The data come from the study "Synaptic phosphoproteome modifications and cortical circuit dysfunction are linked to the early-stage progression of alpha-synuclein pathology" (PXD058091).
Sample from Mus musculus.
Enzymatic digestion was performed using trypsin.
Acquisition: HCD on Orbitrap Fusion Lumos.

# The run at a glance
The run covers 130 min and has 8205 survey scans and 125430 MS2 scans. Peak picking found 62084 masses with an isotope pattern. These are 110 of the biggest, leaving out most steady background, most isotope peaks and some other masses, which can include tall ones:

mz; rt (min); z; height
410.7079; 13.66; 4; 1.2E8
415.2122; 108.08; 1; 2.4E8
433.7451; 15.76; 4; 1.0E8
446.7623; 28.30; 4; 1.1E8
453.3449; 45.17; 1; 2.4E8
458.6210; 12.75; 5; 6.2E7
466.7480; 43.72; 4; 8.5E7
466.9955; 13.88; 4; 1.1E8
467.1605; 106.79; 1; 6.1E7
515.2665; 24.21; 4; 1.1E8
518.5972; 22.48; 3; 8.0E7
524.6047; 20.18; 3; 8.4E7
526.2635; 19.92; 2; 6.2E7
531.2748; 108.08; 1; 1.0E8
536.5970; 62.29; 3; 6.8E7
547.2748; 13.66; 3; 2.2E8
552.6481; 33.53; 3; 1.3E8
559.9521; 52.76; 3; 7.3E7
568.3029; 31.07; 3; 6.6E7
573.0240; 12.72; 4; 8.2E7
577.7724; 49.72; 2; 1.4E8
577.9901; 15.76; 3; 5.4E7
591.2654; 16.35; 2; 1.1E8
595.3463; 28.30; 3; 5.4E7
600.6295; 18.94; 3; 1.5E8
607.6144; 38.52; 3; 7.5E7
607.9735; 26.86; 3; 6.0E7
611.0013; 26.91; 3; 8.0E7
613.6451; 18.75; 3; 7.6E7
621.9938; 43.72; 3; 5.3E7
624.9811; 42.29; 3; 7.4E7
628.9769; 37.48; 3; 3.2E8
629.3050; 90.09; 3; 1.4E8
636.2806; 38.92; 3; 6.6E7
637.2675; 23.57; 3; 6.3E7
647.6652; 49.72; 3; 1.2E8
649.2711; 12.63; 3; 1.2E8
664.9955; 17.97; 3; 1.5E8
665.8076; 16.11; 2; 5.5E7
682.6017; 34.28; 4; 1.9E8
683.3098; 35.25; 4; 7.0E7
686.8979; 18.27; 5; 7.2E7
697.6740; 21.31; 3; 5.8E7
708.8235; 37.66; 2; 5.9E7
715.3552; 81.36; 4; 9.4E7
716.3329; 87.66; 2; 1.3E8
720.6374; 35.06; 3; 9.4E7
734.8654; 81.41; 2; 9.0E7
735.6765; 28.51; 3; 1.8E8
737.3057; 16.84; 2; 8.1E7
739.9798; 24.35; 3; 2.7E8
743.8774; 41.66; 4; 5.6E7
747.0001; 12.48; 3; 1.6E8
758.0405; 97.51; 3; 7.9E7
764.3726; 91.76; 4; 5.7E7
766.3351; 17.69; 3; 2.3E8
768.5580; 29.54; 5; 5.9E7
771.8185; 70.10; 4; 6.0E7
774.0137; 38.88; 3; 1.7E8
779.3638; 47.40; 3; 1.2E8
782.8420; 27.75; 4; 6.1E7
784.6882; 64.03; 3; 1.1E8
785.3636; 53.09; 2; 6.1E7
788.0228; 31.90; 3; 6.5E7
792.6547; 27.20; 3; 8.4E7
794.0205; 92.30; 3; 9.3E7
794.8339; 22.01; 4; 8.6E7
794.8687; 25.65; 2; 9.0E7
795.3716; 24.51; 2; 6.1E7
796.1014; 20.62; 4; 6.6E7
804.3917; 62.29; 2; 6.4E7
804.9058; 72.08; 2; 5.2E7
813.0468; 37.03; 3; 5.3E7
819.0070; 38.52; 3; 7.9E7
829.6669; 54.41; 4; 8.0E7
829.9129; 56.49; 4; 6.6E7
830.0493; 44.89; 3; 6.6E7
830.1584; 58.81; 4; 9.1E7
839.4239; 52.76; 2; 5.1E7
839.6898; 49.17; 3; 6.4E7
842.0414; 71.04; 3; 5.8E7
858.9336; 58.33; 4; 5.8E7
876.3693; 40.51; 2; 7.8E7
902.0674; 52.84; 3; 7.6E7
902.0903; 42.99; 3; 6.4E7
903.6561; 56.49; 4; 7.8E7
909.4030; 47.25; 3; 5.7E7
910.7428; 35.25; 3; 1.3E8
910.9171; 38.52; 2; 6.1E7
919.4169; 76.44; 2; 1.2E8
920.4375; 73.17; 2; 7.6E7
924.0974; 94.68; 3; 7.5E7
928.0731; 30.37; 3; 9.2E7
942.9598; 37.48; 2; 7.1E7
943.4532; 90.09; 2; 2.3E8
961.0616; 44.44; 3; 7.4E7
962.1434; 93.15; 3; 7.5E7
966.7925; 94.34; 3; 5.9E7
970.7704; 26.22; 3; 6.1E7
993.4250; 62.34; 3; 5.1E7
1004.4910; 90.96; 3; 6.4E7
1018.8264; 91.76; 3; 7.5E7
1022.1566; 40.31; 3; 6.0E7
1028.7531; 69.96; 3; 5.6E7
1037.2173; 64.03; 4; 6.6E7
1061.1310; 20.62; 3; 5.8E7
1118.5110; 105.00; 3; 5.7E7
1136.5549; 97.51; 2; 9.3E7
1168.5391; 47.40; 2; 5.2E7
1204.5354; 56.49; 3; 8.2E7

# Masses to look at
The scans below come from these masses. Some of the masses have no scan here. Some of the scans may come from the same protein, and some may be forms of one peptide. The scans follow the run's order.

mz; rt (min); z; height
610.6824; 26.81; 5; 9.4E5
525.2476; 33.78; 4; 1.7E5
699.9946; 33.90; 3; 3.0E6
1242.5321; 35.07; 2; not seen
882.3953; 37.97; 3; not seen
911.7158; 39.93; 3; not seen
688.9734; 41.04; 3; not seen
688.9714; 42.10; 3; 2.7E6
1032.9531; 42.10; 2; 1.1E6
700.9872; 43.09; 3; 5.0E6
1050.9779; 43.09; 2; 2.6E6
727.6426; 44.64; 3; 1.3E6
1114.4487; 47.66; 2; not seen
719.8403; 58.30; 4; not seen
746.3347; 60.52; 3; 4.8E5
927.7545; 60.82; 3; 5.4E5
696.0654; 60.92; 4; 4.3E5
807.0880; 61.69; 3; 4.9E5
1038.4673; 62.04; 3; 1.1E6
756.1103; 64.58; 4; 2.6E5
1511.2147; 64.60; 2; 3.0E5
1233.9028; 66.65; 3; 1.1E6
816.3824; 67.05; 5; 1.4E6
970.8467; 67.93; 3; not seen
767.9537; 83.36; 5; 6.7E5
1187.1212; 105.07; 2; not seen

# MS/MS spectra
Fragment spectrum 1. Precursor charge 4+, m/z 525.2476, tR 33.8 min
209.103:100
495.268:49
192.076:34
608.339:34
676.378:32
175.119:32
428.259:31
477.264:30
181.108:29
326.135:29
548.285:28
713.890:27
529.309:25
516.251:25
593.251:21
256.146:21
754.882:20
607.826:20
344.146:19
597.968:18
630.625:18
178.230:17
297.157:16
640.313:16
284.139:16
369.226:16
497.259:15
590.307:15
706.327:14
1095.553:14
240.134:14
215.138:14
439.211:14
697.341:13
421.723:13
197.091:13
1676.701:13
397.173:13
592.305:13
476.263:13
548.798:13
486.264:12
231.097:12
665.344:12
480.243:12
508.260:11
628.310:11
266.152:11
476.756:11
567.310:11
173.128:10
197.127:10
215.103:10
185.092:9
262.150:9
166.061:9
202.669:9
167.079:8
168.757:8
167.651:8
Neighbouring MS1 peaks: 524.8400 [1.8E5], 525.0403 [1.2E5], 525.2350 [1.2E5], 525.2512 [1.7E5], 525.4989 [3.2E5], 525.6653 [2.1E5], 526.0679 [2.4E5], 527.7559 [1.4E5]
Marked peaks:
175.119 y1
181.108 a2
209.103 b2
428.259 y4
529.309 y5
548.285 y11++
628.310 internal PWTKD
630.625 y17+++
640.313 y13-H3PO4++
676.378 y6
754.882 y15-H3PO4++
1095.553 y11
Proposed sequence: AHPWTKDS[Phospho]PGAGHFTPGVR
How sure: 0.90
Other candidates: none close

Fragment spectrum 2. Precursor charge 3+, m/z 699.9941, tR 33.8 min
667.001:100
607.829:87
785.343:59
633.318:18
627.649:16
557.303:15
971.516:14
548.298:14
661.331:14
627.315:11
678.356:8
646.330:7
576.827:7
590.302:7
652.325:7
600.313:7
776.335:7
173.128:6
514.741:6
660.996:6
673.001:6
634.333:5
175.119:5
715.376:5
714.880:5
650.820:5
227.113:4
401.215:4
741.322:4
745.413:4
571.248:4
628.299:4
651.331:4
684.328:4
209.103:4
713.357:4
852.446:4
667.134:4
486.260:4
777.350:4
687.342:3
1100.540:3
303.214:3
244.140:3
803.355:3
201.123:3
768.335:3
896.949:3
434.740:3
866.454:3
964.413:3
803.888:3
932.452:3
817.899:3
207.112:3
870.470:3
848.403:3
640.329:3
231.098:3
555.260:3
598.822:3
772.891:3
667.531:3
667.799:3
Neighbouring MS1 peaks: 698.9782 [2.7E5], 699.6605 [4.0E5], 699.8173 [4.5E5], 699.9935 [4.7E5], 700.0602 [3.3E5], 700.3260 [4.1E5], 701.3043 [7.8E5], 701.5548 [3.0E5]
The same neutral mass as scan 1, in a different charge state and at about the same time. Shared peaks include scan 1's b2, y1 and y11++.
Marked peaks:
175.119 y1
209.103 b2
548.298 y11++
640.329 y13-H3PO4++
776.335 b14-H2O++
785.343 b14++
803.888 y15++
852.446 y8-H2O
870.470 y8
Proposed sequence: AHPWTKDS[Phospho]PGAGHFTPGVR
How sure: 0.65
Other candidates: AHPWT[Phospho]KDSPGAGHFTPGVR (0.15); AHPWTKDSPGAGHFT[Phospho]PGVR (0.05)

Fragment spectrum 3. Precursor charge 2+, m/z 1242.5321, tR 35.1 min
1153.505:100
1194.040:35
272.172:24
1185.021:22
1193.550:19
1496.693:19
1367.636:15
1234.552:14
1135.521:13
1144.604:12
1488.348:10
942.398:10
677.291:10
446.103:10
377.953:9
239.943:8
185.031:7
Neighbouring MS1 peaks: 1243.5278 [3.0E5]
Marked peaks:
272.172 y2
677.291 b6-H3PO4
1153.505 y10
1193.550 precursor-H3PO4++
1367.636 y12
Proposed sequence: KYSNS[Phospho]DNVETIPNSGHMEEPR
How sure: 0.45
Other candidates: KYS[Phospho]NSDNVETIPNSGHMEEPR (0.40)

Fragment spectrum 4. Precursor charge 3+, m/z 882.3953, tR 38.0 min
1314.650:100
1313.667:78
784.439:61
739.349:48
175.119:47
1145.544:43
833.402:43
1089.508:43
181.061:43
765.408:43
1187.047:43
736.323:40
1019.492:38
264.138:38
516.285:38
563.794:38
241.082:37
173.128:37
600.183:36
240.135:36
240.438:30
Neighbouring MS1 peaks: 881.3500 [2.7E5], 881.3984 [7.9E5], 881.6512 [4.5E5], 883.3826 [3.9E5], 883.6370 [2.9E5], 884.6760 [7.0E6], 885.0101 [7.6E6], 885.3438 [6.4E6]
Marked peaks: none made
Proposed sequence: unassigned

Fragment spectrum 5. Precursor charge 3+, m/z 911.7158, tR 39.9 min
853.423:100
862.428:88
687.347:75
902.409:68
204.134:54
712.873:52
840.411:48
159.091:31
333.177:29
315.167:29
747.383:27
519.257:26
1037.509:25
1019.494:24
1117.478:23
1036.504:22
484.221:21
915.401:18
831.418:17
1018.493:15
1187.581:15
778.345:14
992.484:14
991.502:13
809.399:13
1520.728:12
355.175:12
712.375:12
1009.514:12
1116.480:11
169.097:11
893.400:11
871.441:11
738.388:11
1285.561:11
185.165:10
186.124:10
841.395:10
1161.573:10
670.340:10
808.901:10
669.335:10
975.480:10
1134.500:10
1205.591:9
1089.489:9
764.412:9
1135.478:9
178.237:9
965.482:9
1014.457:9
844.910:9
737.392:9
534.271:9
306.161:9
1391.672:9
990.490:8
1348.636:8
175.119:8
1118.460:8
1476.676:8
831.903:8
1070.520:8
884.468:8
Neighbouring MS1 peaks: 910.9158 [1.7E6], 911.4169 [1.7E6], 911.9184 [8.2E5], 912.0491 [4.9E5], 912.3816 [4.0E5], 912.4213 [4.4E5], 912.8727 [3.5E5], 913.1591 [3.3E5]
Marked peaks:
175.119 y1
185.165 a2
306.161 y2
534.271 y4
778.345 y6
915.401 y7
1014.457 y8
Proposed sequence: VLAEN[Deamidated]GHNS[Phospho]DC[Carbamidomethyl]ASSPVVHEDVEMR
How sure: 0.55
Other candidates: VLAENGHNSDC[Carbamidomethyl]ASS[Phospho]PVVHEDVEMR picked at isotope +1 (0.10); VLAENGHN[Deamidated]S[Phospho]DC[Carbamidomethyl]ASSPVVHEDVEMR (0.05)

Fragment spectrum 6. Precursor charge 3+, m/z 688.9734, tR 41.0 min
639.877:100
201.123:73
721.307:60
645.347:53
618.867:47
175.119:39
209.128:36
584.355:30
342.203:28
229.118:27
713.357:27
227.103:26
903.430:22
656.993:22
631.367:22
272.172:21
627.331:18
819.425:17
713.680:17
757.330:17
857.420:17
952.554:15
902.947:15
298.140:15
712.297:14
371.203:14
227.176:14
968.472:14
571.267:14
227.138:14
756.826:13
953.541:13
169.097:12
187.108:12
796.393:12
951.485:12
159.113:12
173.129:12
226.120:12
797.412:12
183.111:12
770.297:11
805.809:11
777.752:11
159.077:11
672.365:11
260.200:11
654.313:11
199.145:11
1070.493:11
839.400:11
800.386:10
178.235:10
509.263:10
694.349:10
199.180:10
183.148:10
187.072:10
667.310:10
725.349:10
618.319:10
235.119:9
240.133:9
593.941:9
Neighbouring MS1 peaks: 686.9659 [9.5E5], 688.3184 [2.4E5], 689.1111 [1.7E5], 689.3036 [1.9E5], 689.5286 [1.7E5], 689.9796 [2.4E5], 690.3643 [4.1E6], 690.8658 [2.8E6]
Marked peaks:
201.123 a2
229.118 b2
298.140 internal APE
342.203 b3
371.203 y3
713.357 y7
721.307 y14-H3PO4++
756.826 y15-H3PO4++
757.330 y15-H3PO4++ M+1
770.297 y14++
800.386 y8
805.809 y15++
839.400 y9-H2O
857.420 y9
Proposed sequence: DIILAPES[Phospho]C[Carbamidomethyl]EGSPSSAHSK
How sure: 0.80
Other candidates: DIILAPESC[Carbamidomethyl]EGS[Phospho]PSSAHSK (0.05)

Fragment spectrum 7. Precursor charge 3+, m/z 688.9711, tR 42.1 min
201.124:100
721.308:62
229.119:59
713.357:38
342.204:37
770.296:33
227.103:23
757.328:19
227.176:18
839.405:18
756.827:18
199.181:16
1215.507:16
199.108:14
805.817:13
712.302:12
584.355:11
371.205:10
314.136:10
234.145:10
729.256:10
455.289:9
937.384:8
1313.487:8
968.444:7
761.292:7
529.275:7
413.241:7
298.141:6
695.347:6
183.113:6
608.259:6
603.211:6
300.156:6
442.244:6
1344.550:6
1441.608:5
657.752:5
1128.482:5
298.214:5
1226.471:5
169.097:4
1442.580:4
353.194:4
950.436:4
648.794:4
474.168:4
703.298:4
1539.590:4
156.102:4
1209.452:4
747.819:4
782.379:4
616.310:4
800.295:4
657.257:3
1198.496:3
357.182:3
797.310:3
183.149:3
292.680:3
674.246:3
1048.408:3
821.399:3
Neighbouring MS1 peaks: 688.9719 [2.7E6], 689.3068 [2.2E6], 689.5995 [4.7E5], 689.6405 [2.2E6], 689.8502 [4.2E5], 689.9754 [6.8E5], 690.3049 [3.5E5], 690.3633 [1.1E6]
Marked peaks:
169.097 internal AP
199.108 internal PE-CO
199.181 internal II-CO
201.124 a2
227.103 internal PE
227.176 internal II
229.119 b2
234.145 y2
298.141 internal APE
298.214 internal ILA
314.136 internal PES
342.204 b3
353.194 y3-H2O
357.182 y7++
371.205 y3
442.244 y4
455.289 b4
474.168 internal PESC[Carbamidomethyl]
529.275 y5
603.211 internal PESC[Carbamidomethyl]E
608.259 y12-H3PO4++
616.310 y6
657.257 y12++
695.347 y7-H2O
713.357 y7
721.308 y14-H3PO4++
756.827 y15-H3PO4++
757.328 y15-H3PO4++ M+1
761.292 y14-H2O++
770.296 y14++
782.379 y8-H3PO4
797.310 y15-NH3++
805.817 y15++
839.405 y9-H3PO4
937.384 y9
968.444 y10-H3PO4
1048.408 y10-H2O
1128.482 y11-H3PO4
1215.507 y12-H3PO4
1226.471 y11
1313.487 y12
1344.550 y13-H3PO4
1441.608 y14-H3PO4
1539.590 y14
Proposed sequence: DIILAPESC[Carbamidomethyl]EGS[Phospho]PSSAHSK
How sure: 0.99
Other candidates: none close

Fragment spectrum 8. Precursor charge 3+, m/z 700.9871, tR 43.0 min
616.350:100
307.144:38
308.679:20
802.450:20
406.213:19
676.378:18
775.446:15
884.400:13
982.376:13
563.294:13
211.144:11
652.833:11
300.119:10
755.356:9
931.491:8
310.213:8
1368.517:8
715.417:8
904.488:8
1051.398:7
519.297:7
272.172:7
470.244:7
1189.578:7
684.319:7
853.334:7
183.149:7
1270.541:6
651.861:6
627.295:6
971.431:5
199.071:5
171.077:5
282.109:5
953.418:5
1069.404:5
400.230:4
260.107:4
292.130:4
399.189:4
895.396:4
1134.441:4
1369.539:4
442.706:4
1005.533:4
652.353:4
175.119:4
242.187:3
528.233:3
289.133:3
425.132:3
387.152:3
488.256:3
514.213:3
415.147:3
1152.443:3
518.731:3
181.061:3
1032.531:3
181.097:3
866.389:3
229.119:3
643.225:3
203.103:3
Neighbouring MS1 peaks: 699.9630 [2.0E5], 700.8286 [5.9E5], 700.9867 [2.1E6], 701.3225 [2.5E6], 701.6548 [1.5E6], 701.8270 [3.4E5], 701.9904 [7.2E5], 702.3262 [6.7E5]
Marked peaks:
183.149 internal PL-CO
211.144 internal PL
242.187 b2
260.107 internal VC[Carbamidomethyl]
289.133 y2-H2O
307.144 y2
308.679 y5++
310.213 internal VPL
406.213 y3
442.706 b8-H3PO4++
470.244 internal PLVC[Carbamidomethyl]
519.297 y4
616.350 y5
684.319 b6-H3PO4
715.417 y6
755.356 b7-H3PO4
802.450 y7
853.334 b7
884.400 b8-H3PO4
931.491 y8
971.431 b9-H3PO4
982.376 b8
1032.531 y9
1051.398 b9-H2O
1069.404 b9
1152.443 b10-H2O
1368.517 b12-H2O
Proposed sequence: LKEDS[Phospho]EAESTESVPLVC[Carbamidomethyl]K
How sure: 0.99
Other candidates: none close

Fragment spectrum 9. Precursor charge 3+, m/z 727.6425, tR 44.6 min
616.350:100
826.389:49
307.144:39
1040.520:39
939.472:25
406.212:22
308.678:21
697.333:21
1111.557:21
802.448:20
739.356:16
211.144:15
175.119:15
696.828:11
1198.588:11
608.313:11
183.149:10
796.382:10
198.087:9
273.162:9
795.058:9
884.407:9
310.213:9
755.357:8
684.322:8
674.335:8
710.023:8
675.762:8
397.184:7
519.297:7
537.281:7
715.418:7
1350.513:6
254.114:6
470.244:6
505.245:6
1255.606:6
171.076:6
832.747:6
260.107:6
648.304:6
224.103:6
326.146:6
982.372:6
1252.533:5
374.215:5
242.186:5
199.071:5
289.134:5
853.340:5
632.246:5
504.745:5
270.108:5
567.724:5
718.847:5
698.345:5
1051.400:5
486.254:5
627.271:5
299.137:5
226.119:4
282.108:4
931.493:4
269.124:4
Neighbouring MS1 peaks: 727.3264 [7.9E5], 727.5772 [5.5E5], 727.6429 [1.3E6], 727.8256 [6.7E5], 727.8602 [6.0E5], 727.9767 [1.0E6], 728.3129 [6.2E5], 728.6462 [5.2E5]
Against scan 8, the neutral mass is about 79.97 Da heavier. Recurring here: scan 8's y2, y3, y4, y5, y5++, y6, y7 and y8.
Marked peaks:
242.186 b2
289.134 y2-H2O
307.144 y2
308.678 y5++
310.213 internal VPL
406.212 y3
470.244 internal PLVC[Carbamidomethyl]
486.254 b4
519.297 y4
616.350 y5
684.322 b6-H3PO4
715.418 y6
755.357 b7-H3PO4
802.448 y7
853.340 b7
884.407 b8-H3PO4
931.493 y8
982.372 b8
1051.400 b9-H3PO4
Proposed sequence: LKEDS[Phospho]EAES[Phospho]TESVPLVC[Carbamidomethyl]K
How sure: 0.80
Other candidates: LKEDS[Phospho]EAEST[Phospho]ESVPLVC[Carbamidomethyl]K (0.15)
Further peaks fit a co-eluting peptide: AGAGSATLSMAYAGAR, 2+, precursor 727.86. Ions: y1 175.119, y4 374.215, y5 537.281, y6 608.313, y7 739.356, y8 826.389, y9 939.472, y10 1040.520, y11 1111.557, y12 1198.588, y13 1255.606

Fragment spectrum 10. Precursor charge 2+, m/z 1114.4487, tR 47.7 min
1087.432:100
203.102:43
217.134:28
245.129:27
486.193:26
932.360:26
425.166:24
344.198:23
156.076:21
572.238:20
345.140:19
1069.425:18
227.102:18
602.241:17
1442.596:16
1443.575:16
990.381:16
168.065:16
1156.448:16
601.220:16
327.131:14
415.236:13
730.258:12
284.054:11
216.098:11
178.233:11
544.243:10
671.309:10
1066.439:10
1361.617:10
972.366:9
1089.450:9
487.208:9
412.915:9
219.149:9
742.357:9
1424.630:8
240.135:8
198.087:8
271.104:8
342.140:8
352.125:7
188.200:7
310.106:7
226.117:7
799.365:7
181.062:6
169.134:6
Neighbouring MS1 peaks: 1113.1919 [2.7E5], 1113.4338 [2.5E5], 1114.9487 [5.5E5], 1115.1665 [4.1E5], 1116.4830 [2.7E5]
Marked peaks:
156.076 y1
198.087 b2-H2O
216.098 b2
217.134 internal PF-CO
227.102 internal EP
245.129 internal PF
271.104 y2
327.131 b3-H2O
342.140 y3
344.198 internal PFV
345.140 b3
415.236 internal PFVA
425.166 b4-NH3
486.193 y5
572.238 b5-NH3
601.220 y6
602.241 internal PPYED
671.309 b6-NH3
730.258 y7
972.366 y9-H2O
990.381 y9
1069.425 y10-H2O
1087.432 y10
1156.448 y11-H3PO4
Proposed sequence: QSEPFVASQS[Phospho]PPYEDGSADH
How sure: 0.95
Other candidates: none close

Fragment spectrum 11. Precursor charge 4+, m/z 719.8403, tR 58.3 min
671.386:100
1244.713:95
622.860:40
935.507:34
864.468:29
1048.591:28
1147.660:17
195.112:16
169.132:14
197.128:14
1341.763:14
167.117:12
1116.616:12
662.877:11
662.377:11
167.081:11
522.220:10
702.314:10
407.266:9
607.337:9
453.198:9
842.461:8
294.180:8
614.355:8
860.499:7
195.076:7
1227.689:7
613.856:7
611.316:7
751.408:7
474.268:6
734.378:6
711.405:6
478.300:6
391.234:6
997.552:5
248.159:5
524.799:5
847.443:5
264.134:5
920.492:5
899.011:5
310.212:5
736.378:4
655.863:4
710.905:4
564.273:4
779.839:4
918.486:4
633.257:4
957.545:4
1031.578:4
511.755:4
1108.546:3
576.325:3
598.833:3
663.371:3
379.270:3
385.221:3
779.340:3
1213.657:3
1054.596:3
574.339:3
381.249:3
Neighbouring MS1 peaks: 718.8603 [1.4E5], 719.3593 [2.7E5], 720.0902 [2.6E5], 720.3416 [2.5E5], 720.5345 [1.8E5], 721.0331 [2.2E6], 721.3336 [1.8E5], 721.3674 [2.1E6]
Marked peaks:
564.273 y5
611.316 y12++
633.257 b11-NH3++
734.378 y7
779.340 b13++
779.839 b13++ M+1
1108.546 y11
Proposed sequence: ESSRDTS[Phospho]PVRSFQPLGPGYGISQSSR picked at isotope +1
How sure: 0.20
Other candidates: ESS[Phospho]RDTSPVRSFQPLGPGYGISQSSR picked at isotope +1 (0.05); ES[Phospho]SRDTSPVRSFQPLGPGYGISQSSR picked at isotope +1 (0.05); ESSRDT[Phospho]SPVRSFQPLGPGYGISQSSR picked at isotope +1 (0.05)

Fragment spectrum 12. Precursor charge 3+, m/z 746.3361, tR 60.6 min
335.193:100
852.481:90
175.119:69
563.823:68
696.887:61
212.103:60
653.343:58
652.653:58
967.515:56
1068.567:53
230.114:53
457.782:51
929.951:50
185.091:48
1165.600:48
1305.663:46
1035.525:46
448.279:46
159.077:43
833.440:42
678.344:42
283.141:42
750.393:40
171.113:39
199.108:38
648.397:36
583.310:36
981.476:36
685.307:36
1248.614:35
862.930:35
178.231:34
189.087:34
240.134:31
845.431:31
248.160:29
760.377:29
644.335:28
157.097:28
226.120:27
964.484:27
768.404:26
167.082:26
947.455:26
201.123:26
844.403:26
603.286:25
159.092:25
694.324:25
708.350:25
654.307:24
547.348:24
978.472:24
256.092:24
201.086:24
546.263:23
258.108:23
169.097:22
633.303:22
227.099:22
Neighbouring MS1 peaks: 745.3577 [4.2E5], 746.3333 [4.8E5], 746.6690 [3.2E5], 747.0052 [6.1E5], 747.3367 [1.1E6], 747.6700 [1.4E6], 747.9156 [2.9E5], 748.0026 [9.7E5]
Marked peaks:
159.092 y3-H2O++
212.103 b3-H2O
230.114 b3
248.160 y2
283.141 b4-H2O
335.193 y3
448.279 y4
547.348 y5
583.310 y11++
648.397 y6
653.343 y13-H3PO4++
852.481 y8
967.515 y9
1068.567 y10
1165.600 y11
1305.663 y13-H3PO4
Proposed sequence: AASADSTTEGT[Phospho]PTDGFTVLSTK
How sure: 0.70
Other candidates: AASADS[Phospho]TTEGTPTDGFTVLSTK (0.10); AASADST[Phospho]TEGTPTDGFTVLSTK (0.05); AASADSTT[Phospho]EGTPTDGFTVLSTK (0.05)

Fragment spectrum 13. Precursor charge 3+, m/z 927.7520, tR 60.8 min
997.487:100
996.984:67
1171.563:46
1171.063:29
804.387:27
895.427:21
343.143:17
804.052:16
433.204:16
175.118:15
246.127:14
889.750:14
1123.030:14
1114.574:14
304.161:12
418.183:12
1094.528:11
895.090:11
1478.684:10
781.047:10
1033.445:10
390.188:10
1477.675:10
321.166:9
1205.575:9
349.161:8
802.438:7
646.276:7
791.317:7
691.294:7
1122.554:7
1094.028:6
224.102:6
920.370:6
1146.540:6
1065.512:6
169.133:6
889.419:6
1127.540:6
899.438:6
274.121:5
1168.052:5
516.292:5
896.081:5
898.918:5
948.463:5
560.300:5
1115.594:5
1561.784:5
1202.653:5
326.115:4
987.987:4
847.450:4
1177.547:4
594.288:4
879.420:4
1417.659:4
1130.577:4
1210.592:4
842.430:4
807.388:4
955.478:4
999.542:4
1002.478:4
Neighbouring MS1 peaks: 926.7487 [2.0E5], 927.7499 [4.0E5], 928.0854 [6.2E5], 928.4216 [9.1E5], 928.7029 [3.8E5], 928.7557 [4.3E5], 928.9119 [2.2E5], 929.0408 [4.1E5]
Marked peaks:
175.118 y1
246.127 a2
274.121 b2
304.161 y2
343.143 b3-H3PO4
349.161 internal PGGH
433.204 y3
516.292 internal PVYR
691.294 b7-H3PO4
781.047 y20+++
791.317 y6
895.090 precursor-H3PO4+++
895.427 precursor-H3PO4+++ M+1
898.918 y14++
920.370 y7
948.463 y15++
987.987 y16-H2O++
996.984 y16++
997.487 y16++ M+1
1033.445 y8
1065.512 y17++
1094.028 y18++
1094.528 y18++ M+1
1122.554 y19++
1146.540 y9
1171.063 y20++
1171.563 y20++ M+1
1205.575 y21-H3PO4++
1477.675 y12
1478.684 y12 M+1
Proposed sequence: C[Carbamidomethyl]LS[Phospho]PGGHPVYRPAYLLENEDEER
How sure: 0.99
Other candidates: none close

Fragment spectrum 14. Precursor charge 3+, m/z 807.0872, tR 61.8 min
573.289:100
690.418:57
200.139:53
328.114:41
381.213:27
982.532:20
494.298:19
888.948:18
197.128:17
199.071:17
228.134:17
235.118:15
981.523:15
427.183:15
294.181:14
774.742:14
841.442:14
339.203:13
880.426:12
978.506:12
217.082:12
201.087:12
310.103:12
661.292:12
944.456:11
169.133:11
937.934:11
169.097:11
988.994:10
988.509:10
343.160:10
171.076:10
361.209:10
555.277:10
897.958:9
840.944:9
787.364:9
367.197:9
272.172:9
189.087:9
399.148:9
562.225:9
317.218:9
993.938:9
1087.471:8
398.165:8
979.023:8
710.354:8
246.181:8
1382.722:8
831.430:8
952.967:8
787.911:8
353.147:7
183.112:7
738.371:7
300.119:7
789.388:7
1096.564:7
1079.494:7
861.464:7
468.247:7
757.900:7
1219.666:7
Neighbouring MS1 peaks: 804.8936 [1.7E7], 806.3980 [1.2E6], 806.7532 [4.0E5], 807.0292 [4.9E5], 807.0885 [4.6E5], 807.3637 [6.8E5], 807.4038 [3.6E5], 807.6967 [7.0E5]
Marked peaks:
200.139 a2
228.134 b2
317.218 y3
343.160 b3
738.371 b7
840.944 y15++
841.442 y15++ M+1
981.523 y18++
Proposed sequence: NIDNPAIADIYTEHAHQVVVAK picked at isotope +1
How sure: 0.40
Other candidates: none close

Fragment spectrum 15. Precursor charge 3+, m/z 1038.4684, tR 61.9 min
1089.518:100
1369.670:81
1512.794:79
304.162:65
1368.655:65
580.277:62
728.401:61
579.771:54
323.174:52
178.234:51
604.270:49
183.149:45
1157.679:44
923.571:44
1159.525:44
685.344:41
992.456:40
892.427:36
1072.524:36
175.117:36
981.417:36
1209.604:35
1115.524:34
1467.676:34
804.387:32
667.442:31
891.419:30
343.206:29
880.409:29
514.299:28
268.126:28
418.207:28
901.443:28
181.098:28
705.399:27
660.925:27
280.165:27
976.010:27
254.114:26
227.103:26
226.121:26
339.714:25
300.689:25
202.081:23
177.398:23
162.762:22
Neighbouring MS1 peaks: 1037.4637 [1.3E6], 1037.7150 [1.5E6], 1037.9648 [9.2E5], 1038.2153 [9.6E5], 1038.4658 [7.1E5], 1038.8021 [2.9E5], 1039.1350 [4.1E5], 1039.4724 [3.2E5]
Marked peaks:
202.081 b2
418.207 y3
579.771 y11-H3PO4++
580.277 y11-H3PO4++ M+1
604.270 y5
804.387 y7
891.419 y8
992.456 y9
1089.518 y10
Proposed sequence: SNSVDTGPSSSLSTPTEPLS[Phospho]PTSSLGEERN
How sure: 0.30
Other candidates: SNS[Phospho]VDTGPSSSLSTPTEPLSPTSSLGEERN (0.15); SNSVDTGPSSSLST[Phospho]PTEPLSPTSSLGEERN (0.10); SNSVDT[Phospho]GPSSSLSTPTEPLSPTSSLGEERN (0.05)

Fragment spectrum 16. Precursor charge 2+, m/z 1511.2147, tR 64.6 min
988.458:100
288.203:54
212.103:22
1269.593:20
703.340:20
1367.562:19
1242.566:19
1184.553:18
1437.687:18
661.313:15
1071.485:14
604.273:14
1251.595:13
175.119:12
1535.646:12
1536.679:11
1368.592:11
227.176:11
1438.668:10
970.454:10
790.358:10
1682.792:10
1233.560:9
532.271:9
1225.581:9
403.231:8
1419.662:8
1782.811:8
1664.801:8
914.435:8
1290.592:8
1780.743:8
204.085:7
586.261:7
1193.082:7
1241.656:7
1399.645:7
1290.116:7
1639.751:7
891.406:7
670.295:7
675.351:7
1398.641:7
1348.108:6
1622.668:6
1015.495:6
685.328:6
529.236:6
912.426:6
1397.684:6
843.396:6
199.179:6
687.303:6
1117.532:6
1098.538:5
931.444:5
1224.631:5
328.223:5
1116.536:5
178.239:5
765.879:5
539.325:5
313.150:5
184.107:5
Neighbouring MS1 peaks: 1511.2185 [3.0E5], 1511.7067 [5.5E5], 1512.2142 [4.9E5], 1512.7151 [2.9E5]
Marked peaks:
175.119 y1
184.107 internal PN-CO
199.179 a2
212.103 internal PN
227.176 b2
288.203 y2
313.150 internal TPN
328.223 b3
403.231 y3
532.271 y4
539.325 b5
586.261 internal PNPGYG
604.273 internal PGYGTQ
661.313 y5
790.358 y6
891.406 y7
970.454 y8-H2O
988.458 y8
1071.485 y9-H3PO4
1224.631 b12-NH3
1241.656 b12
1269.593 y11-H3PO4
1367.562 y11
1437.687 y13-H3PO4
1535.646 y13
1682.792 y16-H3PO4
1780.743 y16
Proposed sequence: LLTPNPGYGTQVGTSPAPTT[Phospho]PTEEEDLR
How sure: 0.98
Other candidates: none close

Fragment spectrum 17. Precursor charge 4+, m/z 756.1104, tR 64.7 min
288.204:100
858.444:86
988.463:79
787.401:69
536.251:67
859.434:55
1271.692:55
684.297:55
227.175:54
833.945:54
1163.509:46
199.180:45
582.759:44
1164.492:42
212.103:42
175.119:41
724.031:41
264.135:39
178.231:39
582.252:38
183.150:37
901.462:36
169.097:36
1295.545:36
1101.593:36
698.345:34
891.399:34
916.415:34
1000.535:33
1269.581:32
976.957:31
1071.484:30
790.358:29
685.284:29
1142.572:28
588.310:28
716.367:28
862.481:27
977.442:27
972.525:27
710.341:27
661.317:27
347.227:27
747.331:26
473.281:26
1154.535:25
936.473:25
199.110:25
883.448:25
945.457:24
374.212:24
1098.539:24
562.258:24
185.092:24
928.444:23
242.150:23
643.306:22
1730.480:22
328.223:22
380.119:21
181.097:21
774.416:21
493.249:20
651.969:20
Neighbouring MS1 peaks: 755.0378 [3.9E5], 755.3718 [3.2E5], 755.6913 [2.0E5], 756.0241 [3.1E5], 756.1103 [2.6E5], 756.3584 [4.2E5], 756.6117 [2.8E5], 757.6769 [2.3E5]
The same neutral mass as scan 16, in a different charge state and at about the same time. The peaks in common include scan 16's b2, b3, y1, y2, y5, y6, y7 and y8.
Marked peaks:
175.119 y1
199.180 a2
227.175 b2
288.204 y2
328.223 b3
536.251 y9-H3PO4++
643.306 y5-H2O
661.317 y5
684.297 y11++
790.358 y6
891.399 y7
988.463 y8
1071.484 y9-H3PO4
Proposed sequence: LLTPNPGYGTQVGTSPAPTT[Phospho]PTEEEDLR
How sure: 0.90
Other candidates: none close

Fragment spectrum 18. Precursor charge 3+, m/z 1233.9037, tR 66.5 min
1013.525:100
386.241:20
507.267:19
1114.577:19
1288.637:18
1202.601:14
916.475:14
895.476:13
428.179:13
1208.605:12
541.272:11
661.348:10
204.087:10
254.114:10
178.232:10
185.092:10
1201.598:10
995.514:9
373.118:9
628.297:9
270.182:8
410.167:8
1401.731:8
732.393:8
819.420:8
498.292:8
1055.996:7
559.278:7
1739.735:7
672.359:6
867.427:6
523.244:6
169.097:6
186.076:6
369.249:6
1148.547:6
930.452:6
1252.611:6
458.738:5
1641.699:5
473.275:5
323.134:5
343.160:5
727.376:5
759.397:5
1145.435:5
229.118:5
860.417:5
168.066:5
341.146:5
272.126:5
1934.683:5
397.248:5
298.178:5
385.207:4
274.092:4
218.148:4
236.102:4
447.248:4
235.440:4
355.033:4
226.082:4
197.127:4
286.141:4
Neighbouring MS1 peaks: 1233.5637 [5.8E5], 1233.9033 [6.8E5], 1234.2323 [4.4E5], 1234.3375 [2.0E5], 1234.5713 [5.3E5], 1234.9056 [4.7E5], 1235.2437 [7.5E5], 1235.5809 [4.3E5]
Marked peaks:
169.097 internal AP
185.092 internal PS
218.148 y2
229.118 internal VE
254.114 internal PSS-H2O
270.182 b3
272.126 internal PSS
286.141 internal STP
343.160 internal PSSA
369.249 b4
386.241 y4
458.738 y10++
473.275 y5
498.292 b5
507.267 y11++
661.348 y7
732.393 y8
819.420 y9
916.475 y10
995.514 y11-H2O
1013.525 y11
1055.996 y22++
1114.577 y12
1201.598 y13
1202.601 y13 M+1
1288.637 y14
1401.731 y15
1641.699 b18-H2O
Proposed sequence: VGIVEPSSATSGDSDDAAPSSSS[Phospho]ILSSTPPSASTSPAAK picked at isotope +1
How sure: 0.15
Other candidates: VGIVEPSSATSGDSDDAAPSSS[Phospho]SILSSTPPSASTSPAAK picked at isotope +1 (0.15); VGIVEPSSATSGDSDDAAPSS[Phospho]SSILSSTPPSASTSPAAK picked at isotope +1 (0.15); VGIVEPSSATSGDSDDAAPS[Phospho]SSSILSSTPPSASTSPAAK picked at isotope +1 (0.15)

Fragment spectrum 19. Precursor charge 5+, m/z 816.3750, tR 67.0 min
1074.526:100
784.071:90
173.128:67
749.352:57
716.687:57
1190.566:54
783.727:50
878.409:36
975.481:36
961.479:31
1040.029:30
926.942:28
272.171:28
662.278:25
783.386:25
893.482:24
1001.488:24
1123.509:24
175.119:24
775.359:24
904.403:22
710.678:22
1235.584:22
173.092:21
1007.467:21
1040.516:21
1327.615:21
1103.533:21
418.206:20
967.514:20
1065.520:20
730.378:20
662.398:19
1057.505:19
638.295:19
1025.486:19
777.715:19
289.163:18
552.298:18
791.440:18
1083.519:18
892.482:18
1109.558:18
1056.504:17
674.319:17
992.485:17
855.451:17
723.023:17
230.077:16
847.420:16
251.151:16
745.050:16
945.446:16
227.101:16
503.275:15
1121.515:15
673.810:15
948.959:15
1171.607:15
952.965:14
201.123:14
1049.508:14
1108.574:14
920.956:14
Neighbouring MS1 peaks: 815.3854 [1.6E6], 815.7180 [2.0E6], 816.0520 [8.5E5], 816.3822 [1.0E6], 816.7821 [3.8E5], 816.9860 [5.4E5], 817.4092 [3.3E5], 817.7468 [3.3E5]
Marked peaks:
173.092 b2
175.119 y1
289.163 y2
418.206 y3
662.278 y5
775.359 y6
878.409 y14++
926.942 y15++
975.481 y8
1056.504 y17++
1103.533 y9
1190.566 y10
1235.584 y20++
1327.615 y11
Proposed sequence: ATEGLY[Phospho]QANHKSIDKTEVC[Carbamidomethyl]PWEIHSQSLLEDENR
How sure: 0.45
Other candidates: ATEGLYQANHKS[Phospho]IDKTEVC[Carbamidomethyl]PWEIHSQSLLEDENR (0.35); ATEGLYQANHKSIDKT[Phospho]EVC[Carbamidomethyl]PWEIHSQSLLEDENR (0.05)

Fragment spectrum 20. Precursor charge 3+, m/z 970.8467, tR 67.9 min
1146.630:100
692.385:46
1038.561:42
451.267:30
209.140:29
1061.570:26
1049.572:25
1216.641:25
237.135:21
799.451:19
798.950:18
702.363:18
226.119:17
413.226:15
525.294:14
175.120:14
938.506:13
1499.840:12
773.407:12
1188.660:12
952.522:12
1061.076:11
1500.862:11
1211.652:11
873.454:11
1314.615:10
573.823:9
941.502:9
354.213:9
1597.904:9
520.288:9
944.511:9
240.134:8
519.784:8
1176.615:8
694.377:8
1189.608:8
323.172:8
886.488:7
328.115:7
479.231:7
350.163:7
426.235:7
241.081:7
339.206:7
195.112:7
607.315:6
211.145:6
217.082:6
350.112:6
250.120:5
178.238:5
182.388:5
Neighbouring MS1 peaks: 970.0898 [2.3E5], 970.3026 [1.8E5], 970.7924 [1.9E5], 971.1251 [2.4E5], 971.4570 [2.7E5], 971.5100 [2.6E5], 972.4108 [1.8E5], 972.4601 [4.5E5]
Marked peaks:
175.120 y1
195.112 internal PP
211.145 internal PL
226.119 internal QP
323.172 internal QPP
354.213 internal PQK
413.226 b5
451.267 internal PPQK
525.294 y9++
573.823 y10++
692.385 b8-H3PO4
798.950 y14++
799.451 y14++ M+1
886.488 b10-H3PO4
952.522 y8
1049.572 y9
1061.076 y19++
1061.570 y19++ M+1
1146.630 y10
1216.641 b13-H3PO4
1314.615 b13
1499.840 y13
Proposed sequence: GAAGRPLS[Phospho]PPTTQPPQKPPPSYFAIVR
How sure: 0.90
Other candidates: none close

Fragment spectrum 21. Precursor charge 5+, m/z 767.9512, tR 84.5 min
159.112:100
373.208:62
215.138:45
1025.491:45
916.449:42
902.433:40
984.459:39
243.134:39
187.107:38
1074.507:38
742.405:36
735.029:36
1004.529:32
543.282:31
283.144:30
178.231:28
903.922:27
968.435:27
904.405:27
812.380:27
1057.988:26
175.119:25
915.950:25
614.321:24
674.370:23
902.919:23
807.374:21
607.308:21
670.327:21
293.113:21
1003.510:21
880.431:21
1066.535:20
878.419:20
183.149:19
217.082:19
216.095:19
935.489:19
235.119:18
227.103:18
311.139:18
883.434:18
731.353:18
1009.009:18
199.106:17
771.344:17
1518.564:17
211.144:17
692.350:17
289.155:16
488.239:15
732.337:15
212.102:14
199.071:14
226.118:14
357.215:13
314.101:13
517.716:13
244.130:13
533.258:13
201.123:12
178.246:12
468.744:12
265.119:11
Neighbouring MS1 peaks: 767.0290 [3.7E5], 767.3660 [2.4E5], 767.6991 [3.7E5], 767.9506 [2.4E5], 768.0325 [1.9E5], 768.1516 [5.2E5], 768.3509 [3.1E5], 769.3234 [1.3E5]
Marked peaks: none made
Proposed sequence: no reliable match

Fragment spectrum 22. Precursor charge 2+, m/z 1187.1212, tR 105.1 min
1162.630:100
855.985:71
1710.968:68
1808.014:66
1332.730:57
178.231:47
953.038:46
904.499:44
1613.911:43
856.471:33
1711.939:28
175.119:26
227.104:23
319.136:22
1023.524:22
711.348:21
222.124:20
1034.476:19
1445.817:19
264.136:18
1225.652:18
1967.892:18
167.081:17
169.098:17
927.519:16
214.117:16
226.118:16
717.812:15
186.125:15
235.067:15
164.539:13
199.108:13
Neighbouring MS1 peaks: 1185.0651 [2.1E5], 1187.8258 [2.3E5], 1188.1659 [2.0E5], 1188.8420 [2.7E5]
Marked peaks:
169.098 internal PA
175.119 y1
855.985 y16++
953.038 y18++
1162.630 y10
1332.730 y12
1445.817 y13
1613.911 y15
1710.968 y16
1808.014 y17
Proposed sequence: LSTS[Phospho]PPPPAIAVPLLEMGFSLR
How sure: 0.45
Other candidates: LS[Phospho]TSPPPPAIAVPLLEMGFSLR (0.30); LST[Phospho]SPPPPAIAVPLLEMGFSLR (0.15)

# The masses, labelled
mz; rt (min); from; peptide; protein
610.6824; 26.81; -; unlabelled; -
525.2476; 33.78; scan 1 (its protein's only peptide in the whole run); AHPWTKDS[Phospho]PGAGHFTPGVR; Gsk3b (rests on one peptide)
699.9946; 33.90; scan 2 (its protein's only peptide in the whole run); AHPWTKDS[Phospho]PGAGHFTPGVR (site uncertain); Gsk3b (rests on one peptide)
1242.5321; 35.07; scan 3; KYSNS[Phospho]DNVETIPNSGHMEEPR (site uncertain); Gpr158
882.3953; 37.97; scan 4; unlabelled; -
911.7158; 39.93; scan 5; VLAEN[Deamidated]GHNS[Phospho]DC[Carbamidomethyl]ASSPVVHEDVEMR (uncertain); Herc1, if the peptide is right
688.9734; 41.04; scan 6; DIILAPES[Phospho]C[Carbamidomethyl]EGSPSSAHSK (site uncertain); Llgl1
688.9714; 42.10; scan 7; DIILAPESC[Carbamidomethyl]EGS[Phospho]PSSAHSK; Llgl1
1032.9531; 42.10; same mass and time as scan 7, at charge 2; DIILAPESC[Carbamidomethyl]EGS[Phospho]PSSAHSK; Llgl1
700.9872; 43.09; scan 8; LKEDS[Phospho]EAESTESVPLVC[Carbamidomethyl]K; Gpr158
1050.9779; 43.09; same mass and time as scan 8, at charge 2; LKEDS[Phospho]EAESTESVPLVC[Carbamidomethyl]K; Gpr158
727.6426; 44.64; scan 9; LKEDS[Phospho]EAES[Phospho]TESVPLVC[Carbamidomethyl]K (site uncertain); Gpr158
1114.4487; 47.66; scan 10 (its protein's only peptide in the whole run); QSEPFVASQS[Phospho]PPYEDGSADH; Kcnk1 (rests on one peptide)
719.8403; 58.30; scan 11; ESSRDTS[Phospho]PVRSFQPLGPGYGISQSSR picked at isotope +1 (only a guess); Clasp2, if the peptide is right
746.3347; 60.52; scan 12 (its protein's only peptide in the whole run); AASADSTTEGT[Phospho]PTDGFTVLSTK (site uncertain); Macroh2a1 (rests on one peptide)
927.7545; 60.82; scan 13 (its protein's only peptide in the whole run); C[Carbamidomethyl]LS[Phospho]PGGHPVYRPAYLLENEDEER; Flad1 (rests on one peptide)
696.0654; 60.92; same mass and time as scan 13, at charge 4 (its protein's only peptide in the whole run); C[Carbamidomethyl]LS[Phospho]PGGHPVYRPAYLLENEDEER; Flad1 (rests on one peptide)
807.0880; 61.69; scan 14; NIDNPAIADIYTEHAHQVVVAK picked at isotope +1 (only a guess); Wdr1, if the peptide is right
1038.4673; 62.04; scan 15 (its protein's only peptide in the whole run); SNSVDTGPSSSLSTPTEPLS[Phospho]PTSSLGEERN (only a guess); Gys1, if the peptide is right (rests on one peptide)
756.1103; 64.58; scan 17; LLTPNPGYGTQVGTSPAPTT[Phospho]PTEEEDLR; Mcoln1
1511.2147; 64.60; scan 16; LLTPNPGYGTQVGTSPAPTT[Phospho]PTEEEDLR; Mcoln1
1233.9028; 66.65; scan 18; VGIVEPSSATSGDSDDAAPSSSS[Phospho]ILSSTPPSASTSPAAK picked at isotope +1 (only a guess); Pacs2, if the peptide is right
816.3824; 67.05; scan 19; ATEGLY[Phospho]QANHKSIDKTEVC[Carbamidomethyl]PWEIHSQSLLEDENR (site uncertain); Gpr158
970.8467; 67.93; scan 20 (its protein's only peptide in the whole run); GAAGRPLS[Phospho]PPTTQPPQKPPPSYFAIVR; Grin2d (rests on one peptide)
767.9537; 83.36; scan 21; unlabelled; -
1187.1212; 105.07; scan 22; LSTS[Phospho]PPPPAIAVPLLEMGFSLR (site uncertain); Herc1

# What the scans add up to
- Scans 3, 8, 9 and 19: 3 peptides of Metabotropic glycine receptor (Gpr158, Q8C419). These scans cover residues 861-878, 942-962 and 1048-1081 of its 1200 residues.